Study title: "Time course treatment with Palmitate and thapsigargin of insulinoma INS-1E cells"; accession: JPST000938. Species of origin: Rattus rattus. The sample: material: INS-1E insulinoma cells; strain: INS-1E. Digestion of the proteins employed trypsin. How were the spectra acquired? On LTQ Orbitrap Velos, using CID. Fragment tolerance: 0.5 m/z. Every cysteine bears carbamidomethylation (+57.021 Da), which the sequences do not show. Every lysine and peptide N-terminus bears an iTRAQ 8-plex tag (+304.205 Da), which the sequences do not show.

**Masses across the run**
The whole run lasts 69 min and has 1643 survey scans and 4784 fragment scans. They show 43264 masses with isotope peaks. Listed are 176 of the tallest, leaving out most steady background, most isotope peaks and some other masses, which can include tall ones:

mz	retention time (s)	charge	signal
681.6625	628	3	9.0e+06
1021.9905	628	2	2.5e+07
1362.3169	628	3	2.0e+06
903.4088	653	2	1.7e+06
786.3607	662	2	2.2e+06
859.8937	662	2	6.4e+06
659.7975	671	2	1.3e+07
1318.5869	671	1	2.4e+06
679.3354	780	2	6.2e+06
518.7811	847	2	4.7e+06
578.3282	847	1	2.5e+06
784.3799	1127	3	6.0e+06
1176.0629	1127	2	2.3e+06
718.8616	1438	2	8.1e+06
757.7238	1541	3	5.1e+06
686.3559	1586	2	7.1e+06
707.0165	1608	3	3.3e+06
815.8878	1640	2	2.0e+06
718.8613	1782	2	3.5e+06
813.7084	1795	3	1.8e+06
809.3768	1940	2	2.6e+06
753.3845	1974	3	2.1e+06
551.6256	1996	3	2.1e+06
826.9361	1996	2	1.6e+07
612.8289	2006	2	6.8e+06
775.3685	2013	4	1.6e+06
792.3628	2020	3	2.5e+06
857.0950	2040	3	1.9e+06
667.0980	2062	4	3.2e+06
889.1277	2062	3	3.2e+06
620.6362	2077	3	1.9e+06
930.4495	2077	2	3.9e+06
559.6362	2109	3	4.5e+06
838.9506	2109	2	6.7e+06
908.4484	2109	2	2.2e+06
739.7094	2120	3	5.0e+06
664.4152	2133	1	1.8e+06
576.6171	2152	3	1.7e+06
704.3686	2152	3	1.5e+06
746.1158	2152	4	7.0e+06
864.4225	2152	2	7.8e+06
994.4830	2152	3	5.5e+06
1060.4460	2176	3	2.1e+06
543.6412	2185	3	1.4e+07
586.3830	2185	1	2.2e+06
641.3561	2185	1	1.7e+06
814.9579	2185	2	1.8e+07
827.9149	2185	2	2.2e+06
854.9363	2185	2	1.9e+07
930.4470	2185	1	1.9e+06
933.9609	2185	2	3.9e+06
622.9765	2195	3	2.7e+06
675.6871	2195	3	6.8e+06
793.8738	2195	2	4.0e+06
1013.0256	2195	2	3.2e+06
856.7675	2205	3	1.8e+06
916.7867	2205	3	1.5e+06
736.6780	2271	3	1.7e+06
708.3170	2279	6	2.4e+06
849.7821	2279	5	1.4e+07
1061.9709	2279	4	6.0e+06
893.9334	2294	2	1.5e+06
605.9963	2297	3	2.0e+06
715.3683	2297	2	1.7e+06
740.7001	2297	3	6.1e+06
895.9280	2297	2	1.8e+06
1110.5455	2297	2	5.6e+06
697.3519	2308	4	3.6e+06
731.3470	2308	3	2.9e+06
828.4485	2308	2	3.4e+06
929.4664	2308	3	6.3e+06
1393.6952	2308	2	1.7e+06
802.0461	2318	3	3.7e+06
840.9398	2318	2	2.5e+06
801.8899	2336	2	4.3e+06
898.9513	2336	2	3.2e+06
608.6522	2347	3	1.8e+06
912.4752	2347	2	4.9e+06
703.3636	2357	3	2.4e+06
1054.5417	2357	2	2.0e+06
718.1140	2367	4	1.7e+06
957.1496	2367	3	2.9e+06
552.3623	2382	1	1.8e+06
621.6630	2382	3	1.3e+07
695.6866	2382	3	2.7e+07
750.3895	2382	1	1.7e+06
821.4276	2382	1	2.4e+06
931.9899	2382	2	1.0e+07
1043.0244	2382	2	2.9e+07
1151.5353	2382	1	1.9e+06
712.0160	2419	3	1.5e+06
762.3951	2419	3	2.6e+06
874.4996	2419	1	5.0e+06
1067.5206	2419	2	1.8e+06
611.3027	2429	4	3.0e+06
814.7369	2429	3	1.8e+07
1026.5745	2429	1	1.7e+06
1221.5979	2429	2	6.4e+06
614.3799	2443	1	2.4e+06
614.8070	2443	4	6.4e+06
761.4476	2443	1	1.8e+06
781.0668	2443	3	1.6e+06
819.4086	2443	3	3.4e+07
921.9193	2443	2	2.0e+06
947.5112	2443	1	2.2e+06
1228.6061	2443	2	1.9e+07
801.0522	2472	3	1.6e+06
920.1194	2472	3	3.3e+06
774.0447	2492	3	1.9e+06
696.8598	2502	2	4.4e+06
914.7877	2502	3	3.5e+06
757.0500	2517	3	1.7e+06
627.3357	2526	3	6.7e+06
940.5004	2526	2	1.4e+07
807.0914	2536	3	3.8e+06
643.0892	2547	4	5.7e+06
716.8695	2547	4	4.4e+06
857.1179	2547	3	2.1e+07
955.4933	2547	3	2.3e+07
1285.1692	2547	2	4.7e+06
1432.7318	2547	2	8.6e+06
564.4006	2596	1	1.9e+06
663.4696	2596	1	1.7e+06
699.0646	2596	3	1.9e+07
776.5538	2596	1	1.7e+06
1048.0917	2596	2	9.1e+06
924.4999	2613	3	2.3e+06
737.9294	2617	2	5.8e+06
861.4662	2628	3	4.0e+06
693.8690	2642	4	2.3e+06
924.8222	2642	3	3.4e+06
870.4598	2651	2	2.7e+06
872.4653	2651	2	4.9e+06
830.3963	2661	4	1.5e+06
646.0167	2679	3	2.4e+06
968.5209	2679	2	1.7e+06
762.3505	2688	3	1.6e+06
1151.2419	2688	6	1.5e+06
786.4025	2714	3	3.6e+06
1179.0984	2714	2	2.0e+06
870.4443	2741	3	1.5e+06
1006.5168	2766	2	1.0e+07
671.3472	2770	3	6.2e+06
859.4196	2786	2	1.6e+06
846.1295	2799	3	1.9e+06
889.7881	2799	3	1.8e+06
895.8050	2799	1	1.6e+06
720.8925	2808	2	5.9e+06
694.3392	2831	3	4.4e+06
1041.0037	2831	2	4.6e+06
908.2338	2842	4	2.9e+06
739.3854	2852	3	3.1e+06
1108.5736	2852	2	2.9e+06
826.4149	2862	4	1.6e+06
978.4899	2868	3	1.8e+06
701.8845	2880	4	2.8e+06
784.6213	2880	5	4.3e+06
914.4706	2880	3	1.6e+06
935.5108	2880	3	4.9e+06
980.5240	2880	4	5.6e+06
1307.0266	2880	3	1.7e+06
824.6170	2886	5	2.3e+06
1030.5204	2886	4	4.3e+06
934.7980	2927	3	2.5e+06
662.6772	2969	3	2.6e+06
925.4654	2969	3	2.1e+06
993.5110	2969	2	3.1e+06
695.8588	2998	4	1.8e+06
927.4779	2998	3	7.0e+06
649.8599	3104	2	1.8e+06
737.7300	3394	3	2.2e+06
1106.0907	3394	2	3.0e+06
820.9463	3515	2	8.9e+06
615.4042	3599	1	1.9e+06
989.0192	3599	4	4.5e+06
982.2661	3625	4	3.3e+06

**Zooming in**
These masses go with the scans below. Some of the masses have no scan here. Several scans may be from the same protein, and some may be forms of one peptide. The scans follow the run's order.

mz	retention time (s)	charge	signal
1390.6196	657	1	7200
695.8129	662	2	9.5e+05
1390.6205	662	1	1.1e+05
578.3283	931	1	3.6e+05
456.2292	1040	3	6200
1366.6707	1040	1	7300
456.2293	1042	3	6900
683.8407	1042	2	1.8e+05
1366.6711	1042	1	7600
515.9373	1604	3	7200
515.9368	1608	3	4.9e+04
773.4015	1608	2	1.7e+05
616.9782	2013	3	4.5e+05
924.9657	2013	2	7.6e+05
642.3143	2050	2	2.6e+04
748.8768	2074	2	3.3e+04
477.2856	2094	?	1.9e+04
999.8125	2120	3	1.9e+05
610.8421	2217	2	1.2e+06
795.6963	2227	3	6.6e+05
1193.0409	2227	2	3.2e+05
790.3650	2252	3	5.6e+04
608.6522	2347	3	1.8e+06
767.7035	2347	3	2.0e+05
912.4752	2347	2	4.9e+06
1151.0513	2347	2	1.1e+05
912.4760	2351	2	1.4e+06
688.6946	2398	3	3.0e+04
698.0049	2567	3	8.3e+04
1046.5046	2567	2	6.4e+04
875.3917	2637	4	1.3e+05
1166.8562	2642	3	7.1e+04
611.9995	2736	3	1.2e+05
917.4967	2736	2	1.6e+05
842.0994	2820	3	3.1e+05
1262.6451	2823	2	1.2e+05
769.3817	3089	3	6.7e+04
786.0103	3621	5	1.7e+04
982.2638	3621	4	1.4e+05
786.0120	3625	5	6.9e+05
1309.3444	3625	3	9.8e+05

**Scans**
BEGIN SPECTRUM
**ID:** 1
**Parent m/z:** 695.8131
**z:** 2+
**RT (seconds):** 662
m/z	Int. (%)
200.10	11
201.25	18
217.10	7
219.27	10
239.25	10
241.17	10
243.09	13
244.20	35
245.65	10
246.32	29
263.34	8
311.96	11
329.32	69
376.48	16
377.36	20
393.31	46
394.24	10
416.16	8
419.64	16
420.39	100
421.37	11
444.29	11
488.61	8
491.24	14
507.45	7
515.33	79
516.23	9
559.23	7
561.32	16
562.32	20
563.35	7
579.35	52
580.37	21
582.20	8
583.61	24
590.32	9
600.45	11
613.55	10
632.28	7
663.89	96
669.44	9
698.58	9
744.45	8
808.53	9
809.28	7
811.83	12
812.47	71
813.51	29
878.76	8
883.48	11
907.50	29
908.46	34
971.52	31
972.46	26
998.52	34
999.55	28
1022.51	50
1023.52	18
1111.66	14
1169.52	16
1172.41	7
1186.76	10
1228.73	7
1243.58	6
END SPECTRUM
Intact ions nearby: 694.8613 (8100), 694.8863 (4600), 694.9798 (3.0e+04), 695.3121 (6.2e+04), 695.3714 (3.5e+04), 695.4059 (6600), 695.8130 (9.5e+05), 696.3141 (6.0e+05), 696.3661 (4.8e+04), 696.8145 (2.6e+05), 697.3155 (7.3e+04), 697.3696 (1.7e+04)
Match: DYNDADM(ox)AR
Assignment confidence: confident
Peak annotations:
246.32: y2
393.31: y3
394.24: y3 iso1
420.39: b1
421.37: b1 iso1
561.32: y5-18
562.32: y5-17
563.35: y5-17 iso1
579.35: y5
580.37: y5 iso1
669.44: a3
808.53: y7
812.47: b4
813.51: b4 iso1
883.48: b5
971.52: y8
998.52: b6

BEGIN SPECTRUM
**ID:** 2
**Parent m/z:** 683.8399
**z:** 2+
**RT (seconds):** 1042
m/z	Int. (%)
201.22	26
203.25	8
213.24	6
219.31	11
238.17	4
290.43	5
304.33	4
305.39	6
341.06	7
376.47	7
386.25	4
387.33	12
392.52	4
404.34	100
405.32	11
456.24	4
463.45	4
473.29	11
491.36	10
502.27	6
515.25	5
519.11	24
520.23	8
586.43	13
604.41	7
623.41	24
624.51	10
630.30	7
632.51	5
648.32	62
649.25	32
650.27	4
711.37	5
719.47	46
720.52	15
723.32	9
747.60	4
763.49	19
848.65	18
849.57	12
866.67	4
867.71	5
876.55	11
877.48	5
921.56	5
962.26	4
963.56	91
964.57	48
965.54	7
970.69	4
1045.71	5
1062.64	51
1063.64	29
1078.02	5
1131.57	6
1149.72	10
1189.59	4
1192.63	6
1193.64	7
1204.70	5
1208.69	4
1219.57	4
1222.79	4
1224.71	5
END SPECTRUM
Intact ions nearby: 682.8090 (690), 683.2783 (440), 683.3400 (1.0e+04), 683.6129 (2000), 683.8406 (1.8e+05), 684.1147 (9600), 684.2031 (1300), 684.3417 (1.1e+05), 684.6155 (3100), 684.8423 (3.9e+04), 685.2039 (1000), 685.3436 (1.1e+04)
Match: VSLDEDNDR
Assignment confidence: confident
Peak annotations:
376.47: a1
386.25: y3-18
387.33: y3-17
404.34: y3 or b1
463.45: a2
473.29: b2-18
491.36: b2
502.27: y4-17
519.11: y4
520.23: y4 iso1
586.43: b3-18
604.41: b3
630.30: y5-18
648.32: y5
649.25: y5 iso1
719.47: b4
720.52: b4 iso1
763.49: y6
848.65: b5
849.57: b5 iso1
876.55: y7
877.48: y7 iso1
963.56: y8 or b6
1192.63: b8

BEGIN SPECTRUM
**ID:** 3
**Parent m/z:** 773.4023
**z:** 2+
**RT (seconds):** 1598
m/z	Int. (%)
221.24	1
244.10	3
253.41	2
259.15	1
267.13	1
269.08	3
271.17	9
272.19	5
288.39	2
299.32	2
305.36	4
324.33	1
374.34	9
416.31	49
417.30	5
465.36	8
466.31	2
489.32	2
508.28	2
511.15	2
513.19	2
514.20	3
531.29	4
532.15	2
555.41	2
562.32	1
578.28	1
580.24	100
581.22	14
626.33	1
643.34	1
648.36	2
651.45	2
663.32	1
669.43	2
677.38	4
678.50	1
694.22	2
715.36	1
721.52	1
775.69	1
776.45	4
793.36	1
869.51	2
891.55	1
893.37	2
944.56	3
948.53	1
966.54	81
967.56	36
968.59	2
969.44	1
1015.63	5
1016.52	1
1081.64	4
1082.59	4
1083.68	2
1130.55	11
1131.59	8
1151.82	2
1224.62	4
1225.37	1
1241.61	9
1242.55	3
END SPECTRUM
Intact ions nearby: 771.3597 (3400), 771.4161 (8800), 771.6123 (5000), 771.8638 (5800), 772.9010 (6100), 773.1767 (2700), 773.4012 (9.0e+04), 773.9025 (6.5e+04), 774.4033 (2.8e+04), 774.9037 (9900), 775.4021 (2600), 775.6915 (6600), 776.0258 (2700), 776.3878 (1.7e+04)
Match: CDPVPAAN(deam)GAIR
Assignment confidence: confident
Peak annotations:
271.17: y2-17
416.31: y4
417.30: y4 iso1
465.36: b1
466.31: b1 iso1
531.29: y5
532.15: y5 iso1
580.24: b2
581.22: b2 iso1
677.38: b3
678.50: b3 iso1
776.45: b4
869.51: y9
944.56: b6
966.54: y10
967.56: y10 iso1
1015.63: b7
1016.52: b7 iso1
1081.64: y11
1130.55: b8
1131.59: b8 iso1
1241.61: b10-17
1242.55: b10-17 iso1

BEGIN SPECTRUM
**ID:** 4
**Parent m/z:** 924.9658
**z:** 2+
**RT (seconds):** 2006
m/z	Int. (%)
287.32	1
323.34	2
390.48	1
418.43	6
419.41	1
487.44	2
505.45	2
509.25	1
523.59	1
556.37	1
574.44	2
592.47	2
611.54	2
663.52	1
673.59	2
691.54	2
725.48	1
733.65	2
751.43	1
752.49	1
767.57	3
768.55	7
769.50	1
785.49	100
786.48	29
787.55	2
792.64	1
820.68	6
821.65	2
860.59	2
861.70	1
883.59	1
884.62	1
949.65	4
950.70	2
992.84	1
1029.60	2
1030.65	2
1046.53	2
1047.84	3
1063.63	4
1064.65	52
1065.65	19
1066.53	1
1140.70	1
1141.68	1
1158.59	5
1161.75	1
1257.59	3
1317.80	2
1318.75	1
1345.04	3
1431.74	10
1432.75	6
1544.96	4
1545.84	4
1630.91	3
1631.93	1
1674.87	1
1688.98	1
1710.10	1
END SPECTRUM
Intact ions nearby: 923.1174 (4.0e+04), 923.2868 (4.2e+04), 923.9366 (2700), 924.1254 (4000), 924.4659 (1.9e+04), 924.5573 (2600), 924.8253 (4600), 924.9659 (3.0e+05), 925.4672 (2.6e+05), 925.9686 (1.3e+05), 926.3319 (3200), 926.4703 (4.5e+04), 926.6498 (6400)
Match: LSSVEEDPGVNQDR
Assignment confidence: confident
Peak annotations:
418.43: b1
419.41: b1 iso1
487.44: b2-18
592.47: b3
691.54: b4
767.57: y7-18
768.55: y7-17
769.50: y7-17 iso1
785.49: y7
786.48: y7 iso1
820.68: b5
821.65: b5 iso1
949.65: b6
950.70: b6 iso1
1029.60: y9
1064.65: b7
1065.65: b7 iso1
1158.59: y10
1257.59: y11
1317.80: b10
1318.75: b10 iso1
1431.74: y13
1432.75: y13 iso1
1674.87: b13

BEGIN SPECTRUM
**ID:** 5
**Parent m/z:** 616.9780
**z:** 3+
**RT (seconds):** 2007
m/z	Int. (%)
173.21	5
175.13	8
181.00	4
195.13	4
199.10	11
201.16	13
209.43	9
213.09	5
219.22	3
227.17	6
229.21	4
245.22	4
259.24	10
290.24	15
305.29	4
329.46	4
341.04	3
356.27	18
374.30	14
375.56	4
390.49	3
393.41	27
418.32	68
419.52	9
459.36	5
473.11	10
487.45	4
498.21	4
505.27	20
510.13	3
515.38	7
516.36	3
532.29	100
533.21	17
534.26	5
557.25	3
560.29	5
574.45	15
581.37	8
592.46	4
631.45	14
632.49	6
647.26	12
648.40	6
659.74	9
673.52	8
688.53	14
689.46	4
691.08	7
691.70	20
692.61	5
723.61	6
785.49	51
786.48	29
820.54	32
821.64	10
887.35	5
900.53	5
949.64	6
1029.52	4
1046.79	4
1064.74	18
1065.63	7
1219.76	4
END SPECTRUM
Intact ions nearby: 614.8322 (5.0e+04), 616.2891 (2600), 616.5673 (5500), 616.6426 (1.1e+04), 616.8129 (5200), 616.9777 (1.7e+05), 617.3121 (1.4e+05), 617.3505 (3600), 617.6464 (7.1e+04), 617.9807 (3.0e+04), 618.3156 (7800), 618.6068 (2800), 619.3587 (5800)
Same neutral mass as scan 4, in a different charge state and at about the same time. Shared peaks include scan 4's b3, b5, b6, b7, y7 and y9.
Match: LSSVEEDPGVNQDR
Assignment confidence: confident
Peak annotations:
175.13: y1
290.24: y2
393.41: y7^2
418.32: y3
487.45: b2-18
532.29: y4
533.21: y4 iso1
574.45: b3-18
581.37: b8^2
592.46: b3
631.45: y5
632.49: y5 iso1
659.74: b10^2
673.52: b4-18
688.53: y6
689.46: y6 iso1
785.49: y7
786.48: y7 iso1
820.54: b5
821.64: b5 iso1
900.53: y8
949.64: b6
1029.52: y9
1064.74: b7
1065.63: b7 iso1

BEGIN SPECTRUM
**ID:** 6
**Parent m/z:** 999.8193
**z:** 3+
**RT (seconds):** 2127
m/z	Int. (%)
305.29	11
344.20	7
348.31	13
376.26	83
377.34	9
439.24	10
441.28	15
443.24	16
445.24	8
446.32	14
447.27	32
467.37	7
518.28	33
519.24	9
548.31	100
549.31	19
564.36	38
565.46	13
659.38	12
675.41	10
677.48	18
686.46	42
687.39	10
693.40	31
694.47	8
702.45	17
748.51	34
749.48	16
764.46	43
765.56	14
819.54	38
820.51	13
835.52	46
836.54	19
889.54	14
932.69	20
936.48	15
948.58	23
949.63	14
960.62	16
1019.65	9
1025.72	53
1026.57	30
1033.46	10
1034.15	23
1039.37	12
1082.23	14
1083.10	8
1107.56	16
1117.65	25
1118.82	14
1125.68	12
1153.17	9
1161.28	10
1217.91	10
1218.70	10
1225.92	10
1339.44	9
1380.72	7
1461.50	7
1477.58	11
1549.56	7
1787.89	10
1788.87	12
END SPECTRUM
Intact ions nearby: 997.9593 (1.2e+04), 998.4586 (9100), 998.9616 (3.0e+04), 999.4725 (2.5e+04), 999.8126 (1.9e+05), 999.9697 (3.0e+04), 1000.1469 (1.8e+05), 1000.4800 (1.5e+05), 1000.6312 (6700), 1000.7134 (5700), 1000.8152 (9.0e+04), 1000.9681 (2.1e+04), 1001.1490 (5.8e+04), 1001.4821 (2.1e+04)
Match: AAAPAPEEEM(ox)DECEQALAAEP(ox)K
Assignment confidence: unlikely
Competing matches: AAAPAP(ox)EEEMDECEQALAAEP(ox)K [unlikely]
Peak annotations under the best match:
344.20: b5^2
348.31: a1
376.26: b1
377.34: b1 iso1
447.27: b2
518.28: b3
519.24: b3 iso1
564.36: y2
565.46: y2 iso1
659.38: b10^2
675.41: y3-18
686.46: b5
687.39: b5 iso1
693.40: y3
694.47: y3 iso1
764.46: y4
765.56: y4 iso1
835.52: y5
836.54: y5 iso1
948.58: y6
949.63: y6 iso1
1019.65: y7
1025.72: b16^2
1082.23: b17^2
1117.65: b18^2
1153.17: b19^2
1217.91: b20^2

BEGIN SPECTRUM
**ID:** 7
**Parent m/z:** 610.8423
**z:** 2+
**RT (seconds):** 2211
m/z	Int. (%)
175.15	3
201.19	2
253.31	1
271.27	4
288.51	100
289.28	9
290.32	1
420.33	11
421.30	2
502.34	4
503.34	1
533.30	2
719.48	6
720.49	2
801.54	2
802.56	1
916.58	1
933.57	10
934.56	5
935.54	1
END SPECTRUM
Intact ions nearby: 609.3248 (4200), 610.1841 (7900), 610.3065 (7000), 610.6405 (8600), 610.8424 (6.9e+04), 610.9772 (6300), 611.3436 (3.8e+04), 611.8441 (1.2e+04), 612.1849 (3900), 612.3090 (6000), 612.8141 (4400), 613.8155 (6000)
Match: DLADVDLR
Assignment confidence: confident
Peak annotations:
175.15: y1
271.27: y2-17
288.51: y2
420.33: b1
421.30: b1 iso1
502.34: y4
503.34: y4 iso1
533.30: b2
719.48: b4
720.49: b4 iso1
801.54: y7
802.56: y7 iso1
933.57: b6
934.56: b6 iso1

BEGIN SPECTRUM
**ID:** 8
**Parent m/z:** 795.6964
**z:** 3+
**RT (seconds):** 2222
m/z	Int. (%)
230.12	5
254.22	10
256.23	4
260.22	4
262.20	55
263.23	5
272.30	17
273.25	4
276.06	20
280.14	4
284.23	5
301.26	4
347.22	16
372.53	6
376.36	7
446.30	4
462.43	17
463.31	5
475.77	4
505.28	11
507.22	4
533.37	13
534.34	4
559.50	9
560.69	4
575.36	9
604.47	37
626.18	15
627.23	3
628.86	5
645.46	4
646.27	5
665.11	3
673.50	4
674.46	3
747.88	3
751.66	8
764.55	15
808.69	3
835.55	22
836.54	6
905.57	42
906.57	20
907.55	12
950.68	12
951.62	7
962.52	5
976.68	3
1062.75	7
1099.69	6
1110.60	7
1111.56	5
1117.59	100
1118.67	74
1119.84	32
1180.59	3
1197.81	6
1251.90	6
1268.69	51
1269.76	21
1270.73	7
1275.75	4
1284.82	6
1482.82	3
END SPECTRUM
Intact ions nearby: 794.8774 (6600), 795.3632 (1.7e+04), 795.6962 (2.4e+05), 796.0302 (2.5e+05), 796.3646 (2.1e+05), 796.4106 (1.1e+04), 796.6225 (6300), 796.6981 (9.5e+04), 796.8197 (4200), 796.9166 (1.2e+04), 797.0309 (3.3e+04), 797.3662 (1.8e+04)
Match: AEVCADCSAPDPGW(diox)ASISR
Assignment confidence: probable
Peak annotations:
262.20: y2
376.36: b1
462.43: y4
463.31: y4 iso1
505.28: b2
533.37: y5
534.34: y5 iso1
559.50: y10^2
604.47: b3
626.18: b9-18^2
751.66: y6
764.55: b4
835.55: b5
836.54: b5 iso1
905.57: y8
906.57: y8 iso1
950.68: b6
951.62: b6 iso1
962.52: b15^2
1062.75: b17^2
1110.60: b7
1111.56: b7 iso1
1117.59: y10
1118.67: y10 iso1
1268.69: b9
1269.76: b9 iso1
1275.75: y12

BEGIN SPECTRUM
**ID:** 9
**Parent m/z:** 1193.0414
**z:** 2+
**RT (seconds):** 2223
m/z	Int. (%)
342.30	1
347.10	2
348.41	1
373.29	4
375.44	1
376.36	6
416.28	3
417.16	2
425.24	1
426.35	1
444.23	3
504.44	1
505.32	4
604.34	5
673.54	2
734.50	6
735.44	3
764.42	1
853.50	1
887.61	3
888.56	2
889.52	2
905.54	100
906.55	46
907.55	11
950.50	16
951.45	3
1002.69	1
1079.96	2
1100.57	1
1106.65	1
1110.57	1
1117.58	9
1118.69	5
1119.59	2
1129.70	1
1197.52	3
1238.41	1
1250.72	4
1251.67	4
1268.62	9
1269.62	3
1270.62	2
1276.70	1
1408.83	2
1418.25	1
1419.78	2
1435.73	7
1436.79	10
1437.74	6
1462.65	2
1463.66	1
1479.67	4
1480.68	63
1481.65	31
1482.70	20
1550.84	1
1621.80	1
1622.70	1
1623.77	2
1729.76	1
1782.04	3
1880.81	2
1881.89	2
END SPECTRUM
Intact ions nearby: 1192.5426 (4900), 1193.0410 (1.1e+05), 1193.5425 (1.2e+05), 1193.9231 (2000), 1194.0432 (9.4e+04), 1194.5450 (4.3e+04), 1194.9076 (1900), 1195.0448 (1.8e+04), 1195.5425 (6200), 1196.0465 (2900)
Same neutral mass as scan 8, in a different charge state and at about the same time. Shared peaks include scan 8's b2, b3, b4, b6, b7, b9, y8 and y10.
Match: AEVCADCSAPDPGW(diox)ASISR
Assignment confidence: probable
Peak annotations:
376.36: b1
444.23: y4-18
505.32: b2
604.34: b3
734.50: y6-17
735.44: y6-17 iso1
764.42: b4
887.61: y8-18
905.54: y8
906.55: y8 iso1
950.50: b6
951.45: b6 iso1
1110.57: b7
1117.58: y10
1118.69: y10 iso1
1197.52: b8
1250.72: b9-18
1251.67: b9-17
1268.62: b9
1269.62: b9 iso1
1435.73: y13
1462.65: b11-18
1463.66: b11-18 iso1
1480.68: b11
1481.65: b11 iso1

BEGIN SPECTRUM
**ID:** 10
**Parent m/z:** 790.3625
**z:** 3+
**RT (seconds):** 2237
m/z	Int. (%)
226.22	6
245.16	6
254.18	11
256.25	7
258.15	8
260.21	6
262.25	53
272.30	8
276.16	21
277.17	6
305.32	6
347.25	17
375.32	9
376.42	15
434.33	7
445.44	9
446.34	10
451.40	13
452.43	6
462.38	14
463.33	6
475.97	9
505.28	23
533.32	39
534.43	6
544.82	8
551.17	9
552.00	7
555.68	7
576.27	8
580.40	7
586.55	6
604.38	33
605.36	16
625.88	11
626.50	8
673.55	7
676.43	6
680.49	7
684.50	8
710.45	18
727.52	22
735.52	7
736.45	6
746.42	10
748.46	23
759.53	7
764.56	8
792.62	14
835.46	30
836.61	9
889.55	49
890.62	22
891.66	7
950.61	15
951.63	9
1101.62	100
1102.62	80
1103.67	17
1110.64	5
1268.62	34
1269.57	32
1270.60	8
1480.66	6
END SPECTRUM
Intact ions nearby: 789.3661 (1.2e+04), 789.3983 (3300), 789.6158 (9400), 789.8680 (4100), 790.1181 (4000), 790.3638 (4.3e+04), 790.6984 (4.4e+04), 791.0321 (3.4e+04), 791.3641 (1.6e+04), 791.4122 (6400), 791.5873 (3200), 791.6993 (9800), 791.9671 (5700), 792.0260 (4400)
Match: AEVCADCSAPDP(ox)GWASISR
Assignment confidence: possible
Competing matches: AEVCADCSAPDPGW(ox)ASISR [possible]
Peak annotations under the best match:
245.16: y2-17
262.25: y2
375.32: y3
376.42: b1
445.44: y8^2 or y4-17
462.38: y4
475.97: b6^2
505.28: b2
533.32: y5
534.43: y5 iso1
551.17: y10^2
586.55: b3-18
604.38: b3
605.36: b3 iso1
625.88: b9-18^2
710.45: y13^2
746.42: b4-18
764.56: b4
835.46: b5
836.61: b5 iso1
889.55: y8
890.62: y8 iso1
950.61: b6
951.63: b6 iso1
1101.62: y10
1102.62: y10 iso1
1110.64: b7
1268.62: b9
1269.57: b9 iso1
1480.66: b11

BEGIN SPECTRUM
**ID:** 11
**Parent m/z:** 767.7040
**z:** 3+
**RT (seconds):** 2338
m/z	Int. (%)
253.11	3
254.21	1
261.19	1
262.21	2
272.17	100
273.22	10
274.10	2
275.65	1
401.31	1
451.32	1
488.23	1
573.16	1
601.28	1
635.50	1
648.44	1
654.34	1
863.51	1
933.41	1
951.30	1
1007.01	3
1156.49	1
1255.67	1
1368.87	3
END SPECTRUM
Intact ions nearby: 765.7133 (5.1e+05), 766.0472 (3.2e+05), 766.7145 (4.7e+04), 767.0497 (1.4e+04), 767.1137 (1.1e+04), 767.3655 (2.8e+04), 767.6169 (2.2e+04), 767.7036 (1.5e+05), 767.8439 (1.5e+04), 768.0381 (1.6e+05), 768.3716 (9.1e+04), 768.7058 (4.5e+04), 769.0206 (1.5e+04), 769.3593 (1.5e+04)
Match: EQNYSDDVLANM(ox)ISEPR
Assignment confidence: probable
Peak annotations:
272.17: y2
488.23: y4
601.28: y5
933.41: y8
1156.49: b7
1255.67: b8
1368.87: b9

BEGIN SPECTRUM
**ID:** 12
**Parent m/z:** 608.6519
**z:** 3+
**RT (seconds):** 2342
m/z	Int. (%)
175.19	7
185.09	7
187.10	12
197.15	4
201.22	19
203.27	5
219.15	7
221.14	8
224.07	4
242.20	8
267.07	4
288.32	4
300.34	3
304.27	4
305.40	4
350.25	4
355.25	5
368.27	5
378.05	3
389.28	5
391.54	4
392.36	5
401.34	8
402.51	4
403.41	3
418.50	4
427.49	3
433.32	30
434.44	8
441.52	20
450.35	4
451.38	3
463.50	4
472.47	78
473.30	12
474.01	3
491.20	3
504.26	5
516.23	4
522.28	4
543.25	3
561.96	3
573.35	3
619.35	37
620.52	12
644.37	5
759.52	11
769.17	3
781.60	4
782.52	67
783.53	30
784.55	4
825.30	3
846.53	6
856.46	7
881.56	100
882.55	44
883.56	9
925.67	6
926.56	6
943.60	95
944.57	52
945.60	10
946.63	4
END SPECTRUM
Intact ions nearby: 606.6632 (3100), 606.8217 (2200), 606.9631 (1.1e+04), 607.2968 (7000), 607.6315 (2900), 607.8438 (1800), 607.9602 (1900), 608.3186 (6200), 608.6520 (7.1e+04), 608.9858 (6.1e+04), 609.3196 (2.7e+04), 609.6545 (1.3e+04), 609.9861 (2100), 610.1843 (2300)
Match: QADYVPSDQDLLR
Assignment confidence: confident
Peak annotations:
175.19: y1
201.22: y3^2
288.32: y2
401.34: y3
433.32: b1
434.44: b1 iso1
441.52: b5^2
472.47: y8^2
619.35: b3
620.52: b3 iso1
644.37: y5
759.52: y6
782.52: b4
783.53: b4 iso1
846.53: y7
881.56: b5
882.55: b5 iso1
943.60: y8
944.57: y8 iso1

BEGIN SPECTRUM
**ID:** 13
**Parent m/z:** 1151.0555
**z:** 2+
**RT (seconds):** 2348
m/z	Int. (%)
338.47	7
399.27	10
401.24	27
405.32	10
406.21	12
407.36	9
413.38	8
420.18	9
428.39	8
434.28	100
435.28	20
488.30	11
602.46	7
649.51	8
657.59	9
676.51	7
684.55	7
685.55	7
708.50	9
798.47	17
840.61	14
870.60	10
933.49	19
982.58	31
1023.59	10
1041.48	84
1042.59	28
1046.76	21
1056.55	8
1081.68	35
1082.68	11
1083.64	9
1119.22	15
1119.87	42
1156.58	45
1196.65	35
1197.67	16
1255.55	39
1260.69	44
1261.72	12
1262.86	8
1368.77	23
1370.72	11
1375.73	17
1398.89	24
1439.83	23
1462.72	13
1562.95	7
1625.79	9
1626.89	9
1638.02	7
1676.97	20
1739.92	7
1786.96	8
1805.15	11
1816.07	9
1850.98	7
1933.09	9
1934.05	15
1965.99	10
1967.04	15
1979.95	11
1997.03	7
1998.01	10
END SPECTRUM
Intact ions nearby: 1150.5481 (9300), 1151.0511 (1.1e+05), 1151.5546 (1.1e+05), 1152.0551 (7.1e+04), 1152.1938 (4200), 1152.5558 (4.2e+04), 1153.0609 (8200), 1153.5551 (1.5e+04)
The same neutral mass as scan 11, in a different charge state and at about the same time. Shared peaks include scan 11's b7, b8, b9, y4 and y8.
Match: EQNYSDDVLANM(ox)ISEPR
Assignment confidence: confident
Peak annotations:
401.24: y3
406.21: a1
434.28: b1
435.28: b1 iso1
488.30: y4
676.51: b3
870.60: y15^2
933.49: y8
1023.59: b6-18
1041.48: b6
1042.59: b6 iso1
1046.76: y9
1156.58: b7
1255.55: b8
1260.69: y11
1261.72: y11 iso1
1368.77: b9
1375.73: y12
1439.83: b10
1462.72: y13
1625.79: y14
1626.89: y14 iso1
1739.92: y15
1850.98: y16-17

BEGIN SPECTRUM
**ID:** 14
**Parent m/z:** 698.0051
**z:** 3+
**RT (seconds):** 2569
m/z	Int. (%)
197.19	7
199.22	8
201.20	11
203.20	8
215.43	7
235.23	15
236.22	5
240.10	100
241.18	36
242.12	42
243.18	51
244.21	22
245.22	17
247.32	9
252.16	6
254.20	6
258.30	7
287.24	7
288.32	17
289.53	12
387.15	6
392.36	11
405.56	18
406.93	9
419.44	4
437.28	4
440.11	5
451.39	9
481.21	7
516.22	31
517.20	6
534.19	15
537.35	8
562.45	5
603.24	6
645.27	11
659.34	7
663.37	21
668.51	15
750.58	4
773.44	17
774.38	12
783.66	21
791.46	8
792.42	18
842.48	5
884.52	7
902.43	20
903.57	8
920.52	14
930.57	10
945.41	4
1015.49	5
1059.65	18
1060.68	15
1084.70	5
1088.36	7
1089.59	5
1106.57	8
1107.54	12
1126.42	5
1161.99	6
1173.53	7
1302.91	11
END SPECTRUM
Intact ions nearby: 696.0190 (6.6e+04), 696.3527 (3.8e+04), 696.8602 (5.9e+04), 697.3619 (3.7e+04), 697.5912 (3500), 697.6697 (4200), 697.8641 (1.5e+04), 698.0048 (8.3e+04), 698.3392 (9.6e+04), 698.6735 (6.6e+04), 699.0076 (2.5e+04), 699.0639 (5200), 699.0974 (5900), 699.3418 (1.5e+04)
Match: SYIDFEIEQEETER
Assignment confidence: confident
Peak annotations:
203.20: y3^2
287.24: y2-17
392.36: b1
537.35: b2-18
663.37: y5
668.51: b3
773.44: y6-18
783.66: b4
791.46: y6
920.52: y7
930.57: b5
1059.65: b6
1060.68: b6 iso1

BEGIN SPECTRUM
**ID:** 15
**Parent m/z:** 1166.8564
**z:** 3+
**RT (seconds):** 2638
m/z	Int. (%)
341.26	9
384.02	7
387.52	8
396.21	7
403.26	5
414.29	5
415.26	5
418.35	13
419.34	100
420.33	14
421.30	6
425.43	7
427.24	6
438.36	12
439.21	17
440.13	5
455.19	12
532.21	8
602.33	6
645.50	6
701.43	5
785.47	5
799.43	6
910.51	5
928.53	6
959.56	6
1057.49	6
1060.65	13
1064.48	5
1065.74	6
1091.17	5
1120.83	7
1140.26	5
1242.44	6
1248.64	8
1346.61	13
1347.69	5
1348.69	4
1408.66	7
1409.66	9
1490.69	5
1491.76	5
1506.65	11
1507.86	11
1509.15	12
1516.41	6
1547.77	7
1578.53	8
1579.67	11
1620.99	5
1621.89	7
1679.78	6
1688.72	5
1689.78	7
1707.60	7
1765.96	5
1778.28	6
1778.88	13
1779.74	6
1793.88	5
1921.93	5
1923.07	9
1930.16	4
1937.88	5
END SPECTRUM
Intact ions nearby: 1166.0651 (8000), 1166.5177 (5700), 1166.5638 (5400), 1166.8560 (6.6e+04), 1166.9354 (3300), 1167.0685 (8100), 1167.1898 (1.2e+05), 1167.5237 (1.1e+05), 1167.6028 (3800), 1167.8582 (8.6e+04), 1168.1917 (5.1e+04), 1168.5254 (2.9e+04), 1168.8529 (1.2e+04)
Match: NIIEATHM(ox)YDNVAEACSTTEEVFNS(ph)PR
Assignment confidence: probable
Competing matches: NIIEATH(ox)MYDNVAEACSTTEEVFNS(ph)PR [unlikely]
Peak annotations under the best match:
341.26: y3-98
419.34: b1
420.33: b1 iso1
439.21: y3
440.13: y3 iso1
455.19: y4-98
602.33: y5-98
645.50: b3
701.43: y6-98
799.43: y6
910.51: y7-18
959.56: y8-98
1057.49: y8
1060.65: y9-98
1065.74: b7-18
1120.83: b17^2
1248.64: y11-98
1346.61: y11
1347.69: y11 iso1
1408.66: y12-98
1490.69: b10-18
1506.65: y12
1679.78: y15-98
1688.72: y14-18
1689.78: y14-17
1778.88: y16-98
1779.74: y16-98 iso1
1921.93: b14

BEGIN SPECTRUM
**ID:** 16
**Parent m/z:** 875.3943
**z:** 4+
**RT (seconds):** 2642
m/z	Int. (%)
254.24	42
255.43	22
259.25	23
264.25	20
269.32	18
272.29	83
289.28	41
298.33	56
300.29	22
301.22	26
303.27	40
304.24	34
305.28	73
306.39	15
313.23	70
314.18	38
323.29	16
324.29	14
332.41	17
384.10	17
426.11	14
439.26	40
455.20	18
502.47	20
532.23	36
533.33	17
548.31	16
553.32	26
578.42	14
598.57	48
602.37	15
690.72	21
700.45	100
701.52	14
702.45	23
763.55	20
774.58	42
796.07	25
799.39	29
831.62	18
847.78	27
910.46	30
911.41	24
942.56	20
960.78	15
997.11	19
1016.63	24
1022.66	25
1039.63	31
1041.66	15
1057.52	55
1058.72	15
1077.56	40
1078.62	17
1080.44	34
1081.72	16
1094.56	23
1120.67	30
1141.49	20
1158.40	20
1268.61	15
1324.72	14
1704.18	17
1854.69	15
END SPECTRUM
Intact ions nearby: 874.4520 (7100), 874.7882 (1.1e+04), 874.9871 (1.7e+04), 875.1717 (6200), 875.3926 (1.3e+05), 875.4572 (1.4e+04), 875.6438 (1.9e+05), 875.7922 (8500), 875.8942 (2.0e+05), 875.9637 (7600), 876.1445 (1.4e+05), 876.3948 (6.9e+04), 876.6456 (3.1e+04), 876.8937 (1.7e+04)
Same neutral mass as scan 15, in a different charge state and at about the same time. Recurring here: that scan's b17^2, y3, y6 and y8.
Match: NIIEATHM(ox)YDNVAEACSTTEEVFNS(ph)PR
Assignment confidence: likely
Competing matches: NIIEATH(ox)MYDNVAEACSTTEEVFNS(ph)PR [unlikely]
Peak annotations under the best match:
254.24: y2-18
272.29: y2
323.29: b3^2
439.26: y3
553.32: y4
602.37: y5-98
700.45: y5
774.58: b4
799.39: y6
910.46: y7-18
997.11: b15^2
1057.52: y8
1120.67: b17^2
1141.49: y9-17

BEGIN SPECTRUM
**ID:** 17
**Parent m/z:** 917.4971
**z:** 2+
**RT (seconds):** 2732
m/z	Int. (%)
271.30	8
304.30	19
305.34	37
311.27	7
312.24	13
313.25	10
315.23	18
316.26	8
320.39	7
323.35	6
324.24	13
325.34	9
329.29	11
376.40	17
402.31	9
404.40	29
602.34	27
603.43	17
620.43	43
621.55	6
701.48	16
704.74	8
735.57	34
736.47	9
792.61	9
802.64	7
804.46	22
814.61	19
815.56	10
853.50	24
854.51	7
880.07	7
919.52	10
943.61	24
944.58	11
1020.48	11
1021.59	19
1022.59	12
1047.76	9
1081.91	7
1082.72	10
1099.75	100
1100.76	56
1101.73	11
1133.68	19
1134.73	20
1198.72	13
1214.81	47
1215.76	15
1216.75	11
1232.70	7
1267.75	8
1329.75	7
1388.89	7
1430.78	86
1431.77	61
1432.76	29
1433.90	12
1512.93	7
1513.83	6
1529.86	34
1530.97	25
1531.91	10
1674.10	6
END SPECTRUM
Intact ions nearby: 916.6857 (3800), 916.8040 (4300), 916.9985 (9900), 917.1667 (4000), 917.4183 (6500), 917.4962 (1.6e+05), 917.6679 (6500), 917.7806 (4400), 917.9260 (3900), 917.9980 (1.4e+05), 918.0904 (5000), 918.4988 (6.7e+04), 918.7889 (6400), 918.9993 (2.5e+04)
Match: VTDDGVELVAENLR
Assignment confidence: confident
Peak annotations:
271.30: y2-17
376.40: a1
402.31: y3
404.40: b1
602.34: y5 or b3-18
620.43: b3
621.55: b3 iso1
701.48: y6
735.57: b4
736.47: b4 iso1
792.61: b5
814.61: y7
815.56: y7 iso1
943.61: y8
944.58: y8 iso1
1020.48: b7
1082.72: y10-17
1099.75: y10
1100.76: y10 iso1
1133.68: b8
1214.81: y11
1215.76: y11 iso1
1232.70: b9
1329.75: y12
1430.78: y13
1431.77: y13 iso1
1529.86: b12-17
1530.97: b12-17 iso1

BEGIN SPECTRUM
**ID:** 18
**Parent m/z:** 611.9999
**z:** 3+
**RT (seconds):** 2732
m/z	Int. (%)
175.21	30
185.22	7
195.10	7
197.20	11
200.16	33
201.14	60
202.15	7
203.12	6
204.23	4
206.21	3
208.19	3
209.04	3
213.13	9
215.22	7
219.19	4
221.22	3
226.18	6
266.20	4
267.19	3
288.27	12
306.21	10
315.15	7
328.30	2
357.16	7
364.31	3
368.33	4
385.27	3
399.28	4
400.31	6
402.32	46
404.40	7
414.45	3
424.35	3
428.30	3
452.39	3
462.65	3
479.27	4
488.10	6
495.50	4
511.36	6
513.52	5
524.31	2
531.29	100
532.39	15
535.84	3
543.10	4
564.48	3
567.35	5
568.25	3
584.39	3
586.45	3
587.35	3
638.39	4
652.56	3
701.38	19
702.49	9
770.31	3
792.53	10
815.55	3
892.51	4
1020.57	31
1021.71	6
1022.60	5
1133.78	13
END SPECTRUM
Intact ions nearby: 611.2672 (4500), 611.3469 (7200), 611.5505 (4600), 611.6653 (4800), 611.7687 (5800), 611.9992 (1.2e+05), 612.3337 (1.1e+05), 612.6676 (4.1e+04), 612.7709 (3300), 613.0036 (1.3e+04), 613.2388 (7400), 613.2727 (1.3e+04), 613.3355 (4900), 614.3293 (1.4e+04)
The same neutral mass as scan 17, in a different charge state and at about the same time. Shared peaks include that scan's b1, b5, b7, b8, y3 and y6.
Match: VTDDGVELVAENLR
Assignment confidence: confident
Peak annotations:
175.21: y1
266.20: y4^2
288.27: y2
385.27: y3-17
402.32: y3
404.40: b1
531.29: y4
532.39: y4 iso1
567.35: b8^2
584.39: y5-18
652.56: b10^2
701.38: y6
702.49: y6 iso1
792.53: b5
1020.57: b7
1021.71: b7 iso1
1133.78: b8

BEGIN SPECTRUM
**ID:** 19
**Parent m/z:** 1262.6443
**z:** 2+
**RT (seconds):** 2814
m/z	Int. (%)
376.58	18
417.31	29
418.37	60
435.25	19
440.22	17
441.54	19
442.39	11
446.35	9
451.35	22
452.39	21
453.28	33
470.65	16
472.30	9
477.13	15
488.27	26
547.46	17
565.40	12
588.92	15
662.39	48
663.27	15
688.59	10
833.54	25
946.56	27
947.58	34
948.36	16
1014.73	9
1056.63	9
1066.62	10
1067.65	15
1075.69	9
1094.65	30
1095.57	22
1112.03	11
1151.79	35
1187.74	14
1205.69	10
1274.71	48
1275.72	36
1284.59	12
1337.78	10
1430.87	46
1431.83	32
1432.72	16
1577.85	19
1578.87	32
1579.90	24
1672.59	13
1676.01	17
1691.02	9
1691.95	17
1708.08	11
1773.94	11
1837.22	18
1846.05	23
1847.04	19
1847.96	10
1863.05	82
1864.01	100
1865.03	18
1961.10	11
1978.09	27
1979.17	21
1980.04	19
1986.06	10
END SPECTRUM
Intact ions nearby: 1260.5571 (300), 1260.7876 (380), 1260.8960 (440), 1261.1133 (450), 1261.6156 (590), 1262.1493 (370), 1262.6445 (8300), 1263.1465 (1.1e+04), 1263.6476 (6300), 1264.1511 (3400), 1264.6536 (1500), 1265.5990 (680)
Match: IEDGNNFGVSIQEETVAELR
Assignment confidence: confident
Peak annotations:
417.31: y3
418.37: b1
488.27: y4
547.46: b2
662.39: b3
663.27: b3 iso1
688.59: y6
833.54: b5
946.56: y8
947.58: b6
1056.63: y9-18
1066.62: a7
1094.65: b7
1095.57: b7 iso1
1151.79: b8
1187.74: y10
1274.71: y11
1275.72: y11 iso1
1337.78: b10
1430.87: y13
1431.83: y13 iso1
1577.85: y14
1578.87: b12
1579.90: b12 iso1
1691.95: y15
1708.08: b13
1846.05: y17-17
1847.04: y17-17 iso1
1863.05: y17
1864.01: y17 iso1
1961.10: y18-17
1978.09: y18
1979.17: y18 iso1

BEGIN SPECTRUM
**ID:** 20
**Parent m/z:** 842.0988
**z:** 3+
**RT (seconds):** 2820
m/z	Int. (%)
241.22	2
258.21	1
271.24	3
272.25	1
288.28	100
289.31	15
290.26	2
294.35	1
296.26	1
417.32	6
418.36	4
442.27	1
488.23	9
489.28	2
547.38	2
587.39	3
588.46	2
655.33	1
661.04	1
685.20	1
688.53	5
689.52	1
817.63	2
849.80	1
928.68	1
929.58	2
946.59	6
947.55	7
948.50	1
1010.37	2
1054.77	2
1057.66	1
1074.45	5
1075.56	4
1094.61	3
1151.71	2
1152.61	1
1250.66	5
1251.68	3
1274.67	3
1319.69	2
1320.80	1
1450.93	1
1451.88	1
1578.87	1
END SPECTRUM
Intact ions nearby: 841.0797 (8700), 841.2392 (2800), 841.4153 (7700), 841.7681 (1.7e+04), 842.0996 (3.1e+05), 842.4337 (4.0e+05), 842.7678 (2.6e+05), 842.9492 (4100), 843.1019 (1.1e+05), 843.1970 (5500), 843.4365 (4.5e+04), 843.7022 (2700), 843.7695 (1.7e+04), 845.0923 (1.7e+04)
The same neutral mass as scan 19, in a different charge state and at about the same time. Recurring here: that scan's b6, b7, b12, y3, y4, y6, y8 and y11.
Match: IEDGNNFGVSIQEETVAELR
Assignment confidence: confident
Peak annotations:
271.24: y2-17
288.28: y2
417.32: y3
418.36: b1
488.23: y4
489.28: y4 iso1
547.38: b2
587.39: y5
588.46: y5 iso1
688.53: y6
689.52: y6 iso1
946.59: y8
947.55: b6
948.50: b6 iso1
1094.61: b7
1250.66: b9
1251.68: b9 iso1
1274.67: y11
1578.87: b12

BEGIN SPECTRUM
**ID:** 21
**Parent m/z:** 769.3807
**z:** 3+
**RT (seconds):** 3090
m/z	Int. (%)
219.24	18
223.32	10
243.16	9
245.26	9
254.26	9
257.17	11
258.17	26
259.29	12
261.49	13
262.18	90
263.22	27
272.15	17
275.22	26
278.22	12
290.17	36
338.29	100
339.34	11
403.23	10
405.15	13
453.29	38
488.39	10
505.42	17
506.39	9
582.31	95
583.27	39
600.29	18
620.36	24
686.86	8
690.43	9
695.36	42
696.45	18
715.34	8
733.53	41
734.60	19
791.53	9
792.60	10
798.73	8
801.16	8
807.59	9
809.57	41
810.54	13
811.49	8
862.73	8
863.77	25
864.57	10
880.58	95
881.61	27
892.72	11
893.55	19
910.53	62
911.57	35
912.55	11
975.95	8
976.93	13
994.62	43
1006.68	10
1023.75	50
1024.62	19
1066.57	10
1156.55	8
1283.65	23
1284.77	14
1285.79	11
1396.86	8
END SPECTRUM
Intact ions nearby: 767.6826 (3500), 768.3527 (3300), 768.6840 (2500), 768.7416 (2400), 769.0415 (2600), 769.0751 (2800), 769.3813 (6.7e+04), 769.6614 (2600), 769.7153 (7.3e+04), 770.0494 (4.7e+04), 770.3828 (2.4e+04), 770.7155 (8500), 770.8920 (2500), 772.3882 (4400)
Match: SLDLFNCEITNLEDYR
Assignment confidence: confident
Peak annotations:
338.29: y2
453.29: y3
505.42: b2
582.31: y4
583.27: y4 iso1
620.36: b3
695.36: y5
696.45: y5 iso1
733.53: b4
734.60: b4 iso1
791.53: y6-18
809.57: y6
810.54: y6 iso1
880.58: b5
881.61: b5 iso1
910.53: y7
911.57: y7 iso1
994.62: b6
1023.75: y8
1024.62: y8 iso1
1066.57: b15^2
1283.65: b8
1284.77: b8 iso1
1396.86: b9

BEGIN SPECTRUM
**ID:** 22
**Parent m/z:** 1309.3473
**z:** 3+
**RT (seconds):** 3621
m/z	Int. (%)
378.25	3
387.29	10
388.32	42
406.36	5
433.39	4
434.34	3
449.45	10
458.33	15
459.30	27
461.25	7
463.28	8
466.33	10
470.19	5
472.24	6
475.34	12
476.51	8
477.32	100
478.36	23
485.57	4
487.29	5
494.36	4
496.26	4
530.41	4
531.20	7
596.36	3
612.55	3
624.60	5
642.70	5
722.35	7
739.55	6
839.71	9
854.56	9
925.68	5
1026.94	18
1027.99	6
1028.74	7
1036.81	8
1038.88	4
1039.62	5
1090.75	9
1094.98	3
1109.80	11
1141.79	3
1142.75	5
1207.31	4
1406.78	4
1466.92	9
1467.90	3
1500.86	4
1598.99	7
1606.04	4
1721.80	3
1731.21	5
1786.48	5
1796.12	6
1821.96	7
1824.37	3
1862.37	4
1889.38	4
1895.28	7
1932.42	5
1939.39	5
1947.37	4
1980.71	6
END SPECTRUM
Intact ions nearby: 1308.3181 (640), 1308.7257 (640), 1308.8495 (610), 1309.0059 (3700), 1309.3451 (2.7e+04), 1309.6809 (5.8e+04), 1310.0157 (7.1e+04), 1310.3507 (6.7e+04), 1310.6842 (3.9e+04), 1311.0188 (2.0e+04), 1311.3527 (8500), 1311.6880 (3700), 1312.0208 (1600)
Match: TAFDDAIAELDTLNEDSYKDSTLIM(ox)QLLR
Assignment confidence: probable
Peak annotations:
378.25: a1
406.36: b1
449.45: a2
459.30: b2-18
463.28: b6^2
477.32: b2
478.36: b2 iso1
596.36: a3
624.60: b3
739.55: b4
854.56: b5
925.68: b6
1090.75: y9
1109.80: b8
1466.92: b11
1467.90: b11 iso1

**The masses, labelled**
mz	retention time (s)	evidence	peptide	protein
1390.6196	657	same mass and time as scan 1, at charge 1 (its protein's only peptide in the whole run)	DYNDADM(ox)AR	Mesd (rests on one peptide)
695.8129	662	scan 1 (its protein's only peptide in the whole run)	DYNDADM(ox)AR	Mesd (rests on one peptide)
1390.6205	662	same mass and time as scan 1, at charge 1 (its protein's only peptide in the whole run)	DYNDADM(ox)AR	Mesd (rests on one peptide)
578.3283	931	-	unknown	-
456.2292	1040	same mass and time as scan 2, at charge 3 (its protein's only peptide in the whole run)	VSLDEDNDR	Sez6l2 (rests on one peptide)
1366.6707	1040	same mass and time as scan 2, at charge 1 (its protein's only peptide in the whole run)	VSLDEDNDR	Sez6l2 (rests on one peptide)
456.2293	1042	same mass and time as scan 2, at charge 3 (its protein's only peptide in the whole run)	VSLDEDNDR	Sez6l2 (rests on one peptide)
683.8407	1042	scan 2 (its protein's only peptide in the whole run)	VSLDEDNDR	Sez6l2 (rests on one peptide)
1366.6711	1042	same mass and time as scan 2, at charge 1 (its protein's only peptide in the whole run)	VSLDEDNDR	Sez6l2 (rests on one peptide)
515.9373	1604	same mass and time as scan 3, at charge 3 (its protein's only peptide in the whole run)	CDPVPAAN(deam)GAIR	Trim33 (rests on one peptide)
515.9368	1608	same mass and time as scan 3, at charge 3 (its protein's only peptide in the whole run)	CDPVPAAN(deam)GAIR	Trim33 (rests on one peptide)
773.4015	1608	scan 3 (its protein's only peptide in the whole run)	CDPVPAAN(deam)GAIR	Trim33 (rests on one peptide)
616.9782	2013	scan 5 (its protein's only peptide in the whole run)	LSSVEEDPGVNQDR	Hmgcr (rests on one peptide)
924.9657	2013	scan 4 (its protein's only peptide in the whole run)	LSSVEEDPGVNQDR	Hmgcr (rests on one peptide)
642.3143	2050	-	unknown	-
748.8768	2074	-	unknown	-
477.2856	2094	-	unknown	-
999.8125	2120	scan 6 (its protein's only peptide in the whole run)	AAAPAPEEEM(ox)DECEQALAAEP(ox)K (only a guess)	Eef1g, if the peptide is right (rests on one peptide)
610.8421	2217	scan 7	DLADVDLR	Arhgap35
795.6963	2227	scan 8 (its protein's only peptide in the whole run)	AEVCADCSAPDPGW(diox)ASISR	Git1 (rests on one peptide)
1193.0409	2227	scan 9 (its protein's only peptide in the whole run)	AEVCADCSAPDPGW(diox)ASISR	Git1 (rests on one peptide)
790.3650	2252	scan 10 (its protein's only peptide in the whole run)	AEVCADCSAPDP(ox)GWASISR (site uncertain)	Git1 (rests on one peptide)
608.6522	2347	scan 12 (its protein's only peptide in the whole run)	QADYVPSDQDLLR	Gnas (rests on one peptide)
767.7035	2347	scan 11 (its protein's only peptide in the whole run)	EQNYSDDVLANM(ox)ISEPR	App (rests on one peptide)
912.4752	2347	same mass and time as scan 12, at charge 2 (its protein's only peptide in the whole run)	QADYVPSDQDLLR	Gnas (rests on one peptide)
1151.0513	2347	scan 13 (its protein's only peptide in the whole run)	EQNYSDDVLANM(ox)ISEPR	App (rests on one peptide)
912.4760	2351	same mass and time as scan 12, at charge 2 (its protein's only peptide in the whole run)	QADYVPSDQDLLR	Gnas (rests on one peptide)
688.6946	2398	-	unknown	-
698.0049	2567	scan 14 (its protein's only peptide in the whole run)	SYIDFEIEQEETER	Crnkl1 (rests on one peptide)
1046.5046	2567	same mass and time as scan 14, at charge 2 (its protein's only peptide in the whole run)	SYIDFEIEQEETER	Crnkl1 (rests on one peptide)
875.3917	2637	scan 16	NIIEATHM(ox)YDNVAEACSTTEEVFNS(ph)PR (site uncertain)	Arhgap35
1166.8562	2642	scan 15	NIIEATHM(ox)YDNVAEACSTTEEVFNS(ph)PR (site uncertain)	Arhgap35
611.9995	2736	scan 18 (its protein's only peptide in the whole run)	VTDDGVELVAENLR	Fbxl16 (rests on one peptide)
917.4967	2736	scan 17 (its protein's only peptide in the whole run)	VTDDGVELVAENLR	Fbxl16 (rests on one peptide)
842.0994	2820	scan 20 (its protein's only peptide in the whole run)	IEDGNNFGVSIQEETVAELR	Psme3 (rests on one peptide)
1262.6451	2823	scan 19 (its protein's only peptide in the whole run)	IEDGNNFGVSIQEETVAELR	Psme3 (rests on one peptide)
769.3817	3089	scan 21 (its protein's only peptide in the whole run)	SLDLFNCEITNLEDYR	Anp32e (rests on one peptide)
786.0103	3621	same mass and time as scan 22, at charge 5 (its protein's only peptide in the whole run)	TAFDDAIAELDTLNEDSYKDSTLIM(ox)QLLR	Ywhag (rests on one peptide)
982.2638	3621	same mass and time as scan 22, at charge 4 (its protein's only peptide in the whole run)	TAFDDAIAELDTLNEDSYKDSTLIM(ox)QLLR	Ywhag (rests on one peptide)
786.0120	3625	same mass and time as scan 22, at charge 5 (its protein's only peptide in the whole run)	TAFDDAIAELDTLNEDSYKDSTLIM(ox)QLLR	Ywhag (rests on one peptide)
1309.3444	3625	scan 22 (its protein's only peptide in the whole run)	TAFDDAIAELDTLNEDSYKDSTLIM(ox)QLLR	Ywhag (rests on one peptide)

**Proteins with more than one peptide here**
- Scans 7, 15 and 16: 2 peptides of Rho GTPase-activating protein 35 (Arhgap35, P81128, Rattus norvegicus). These scans cover residues 776-783 and 946-972 of its 1499 residues.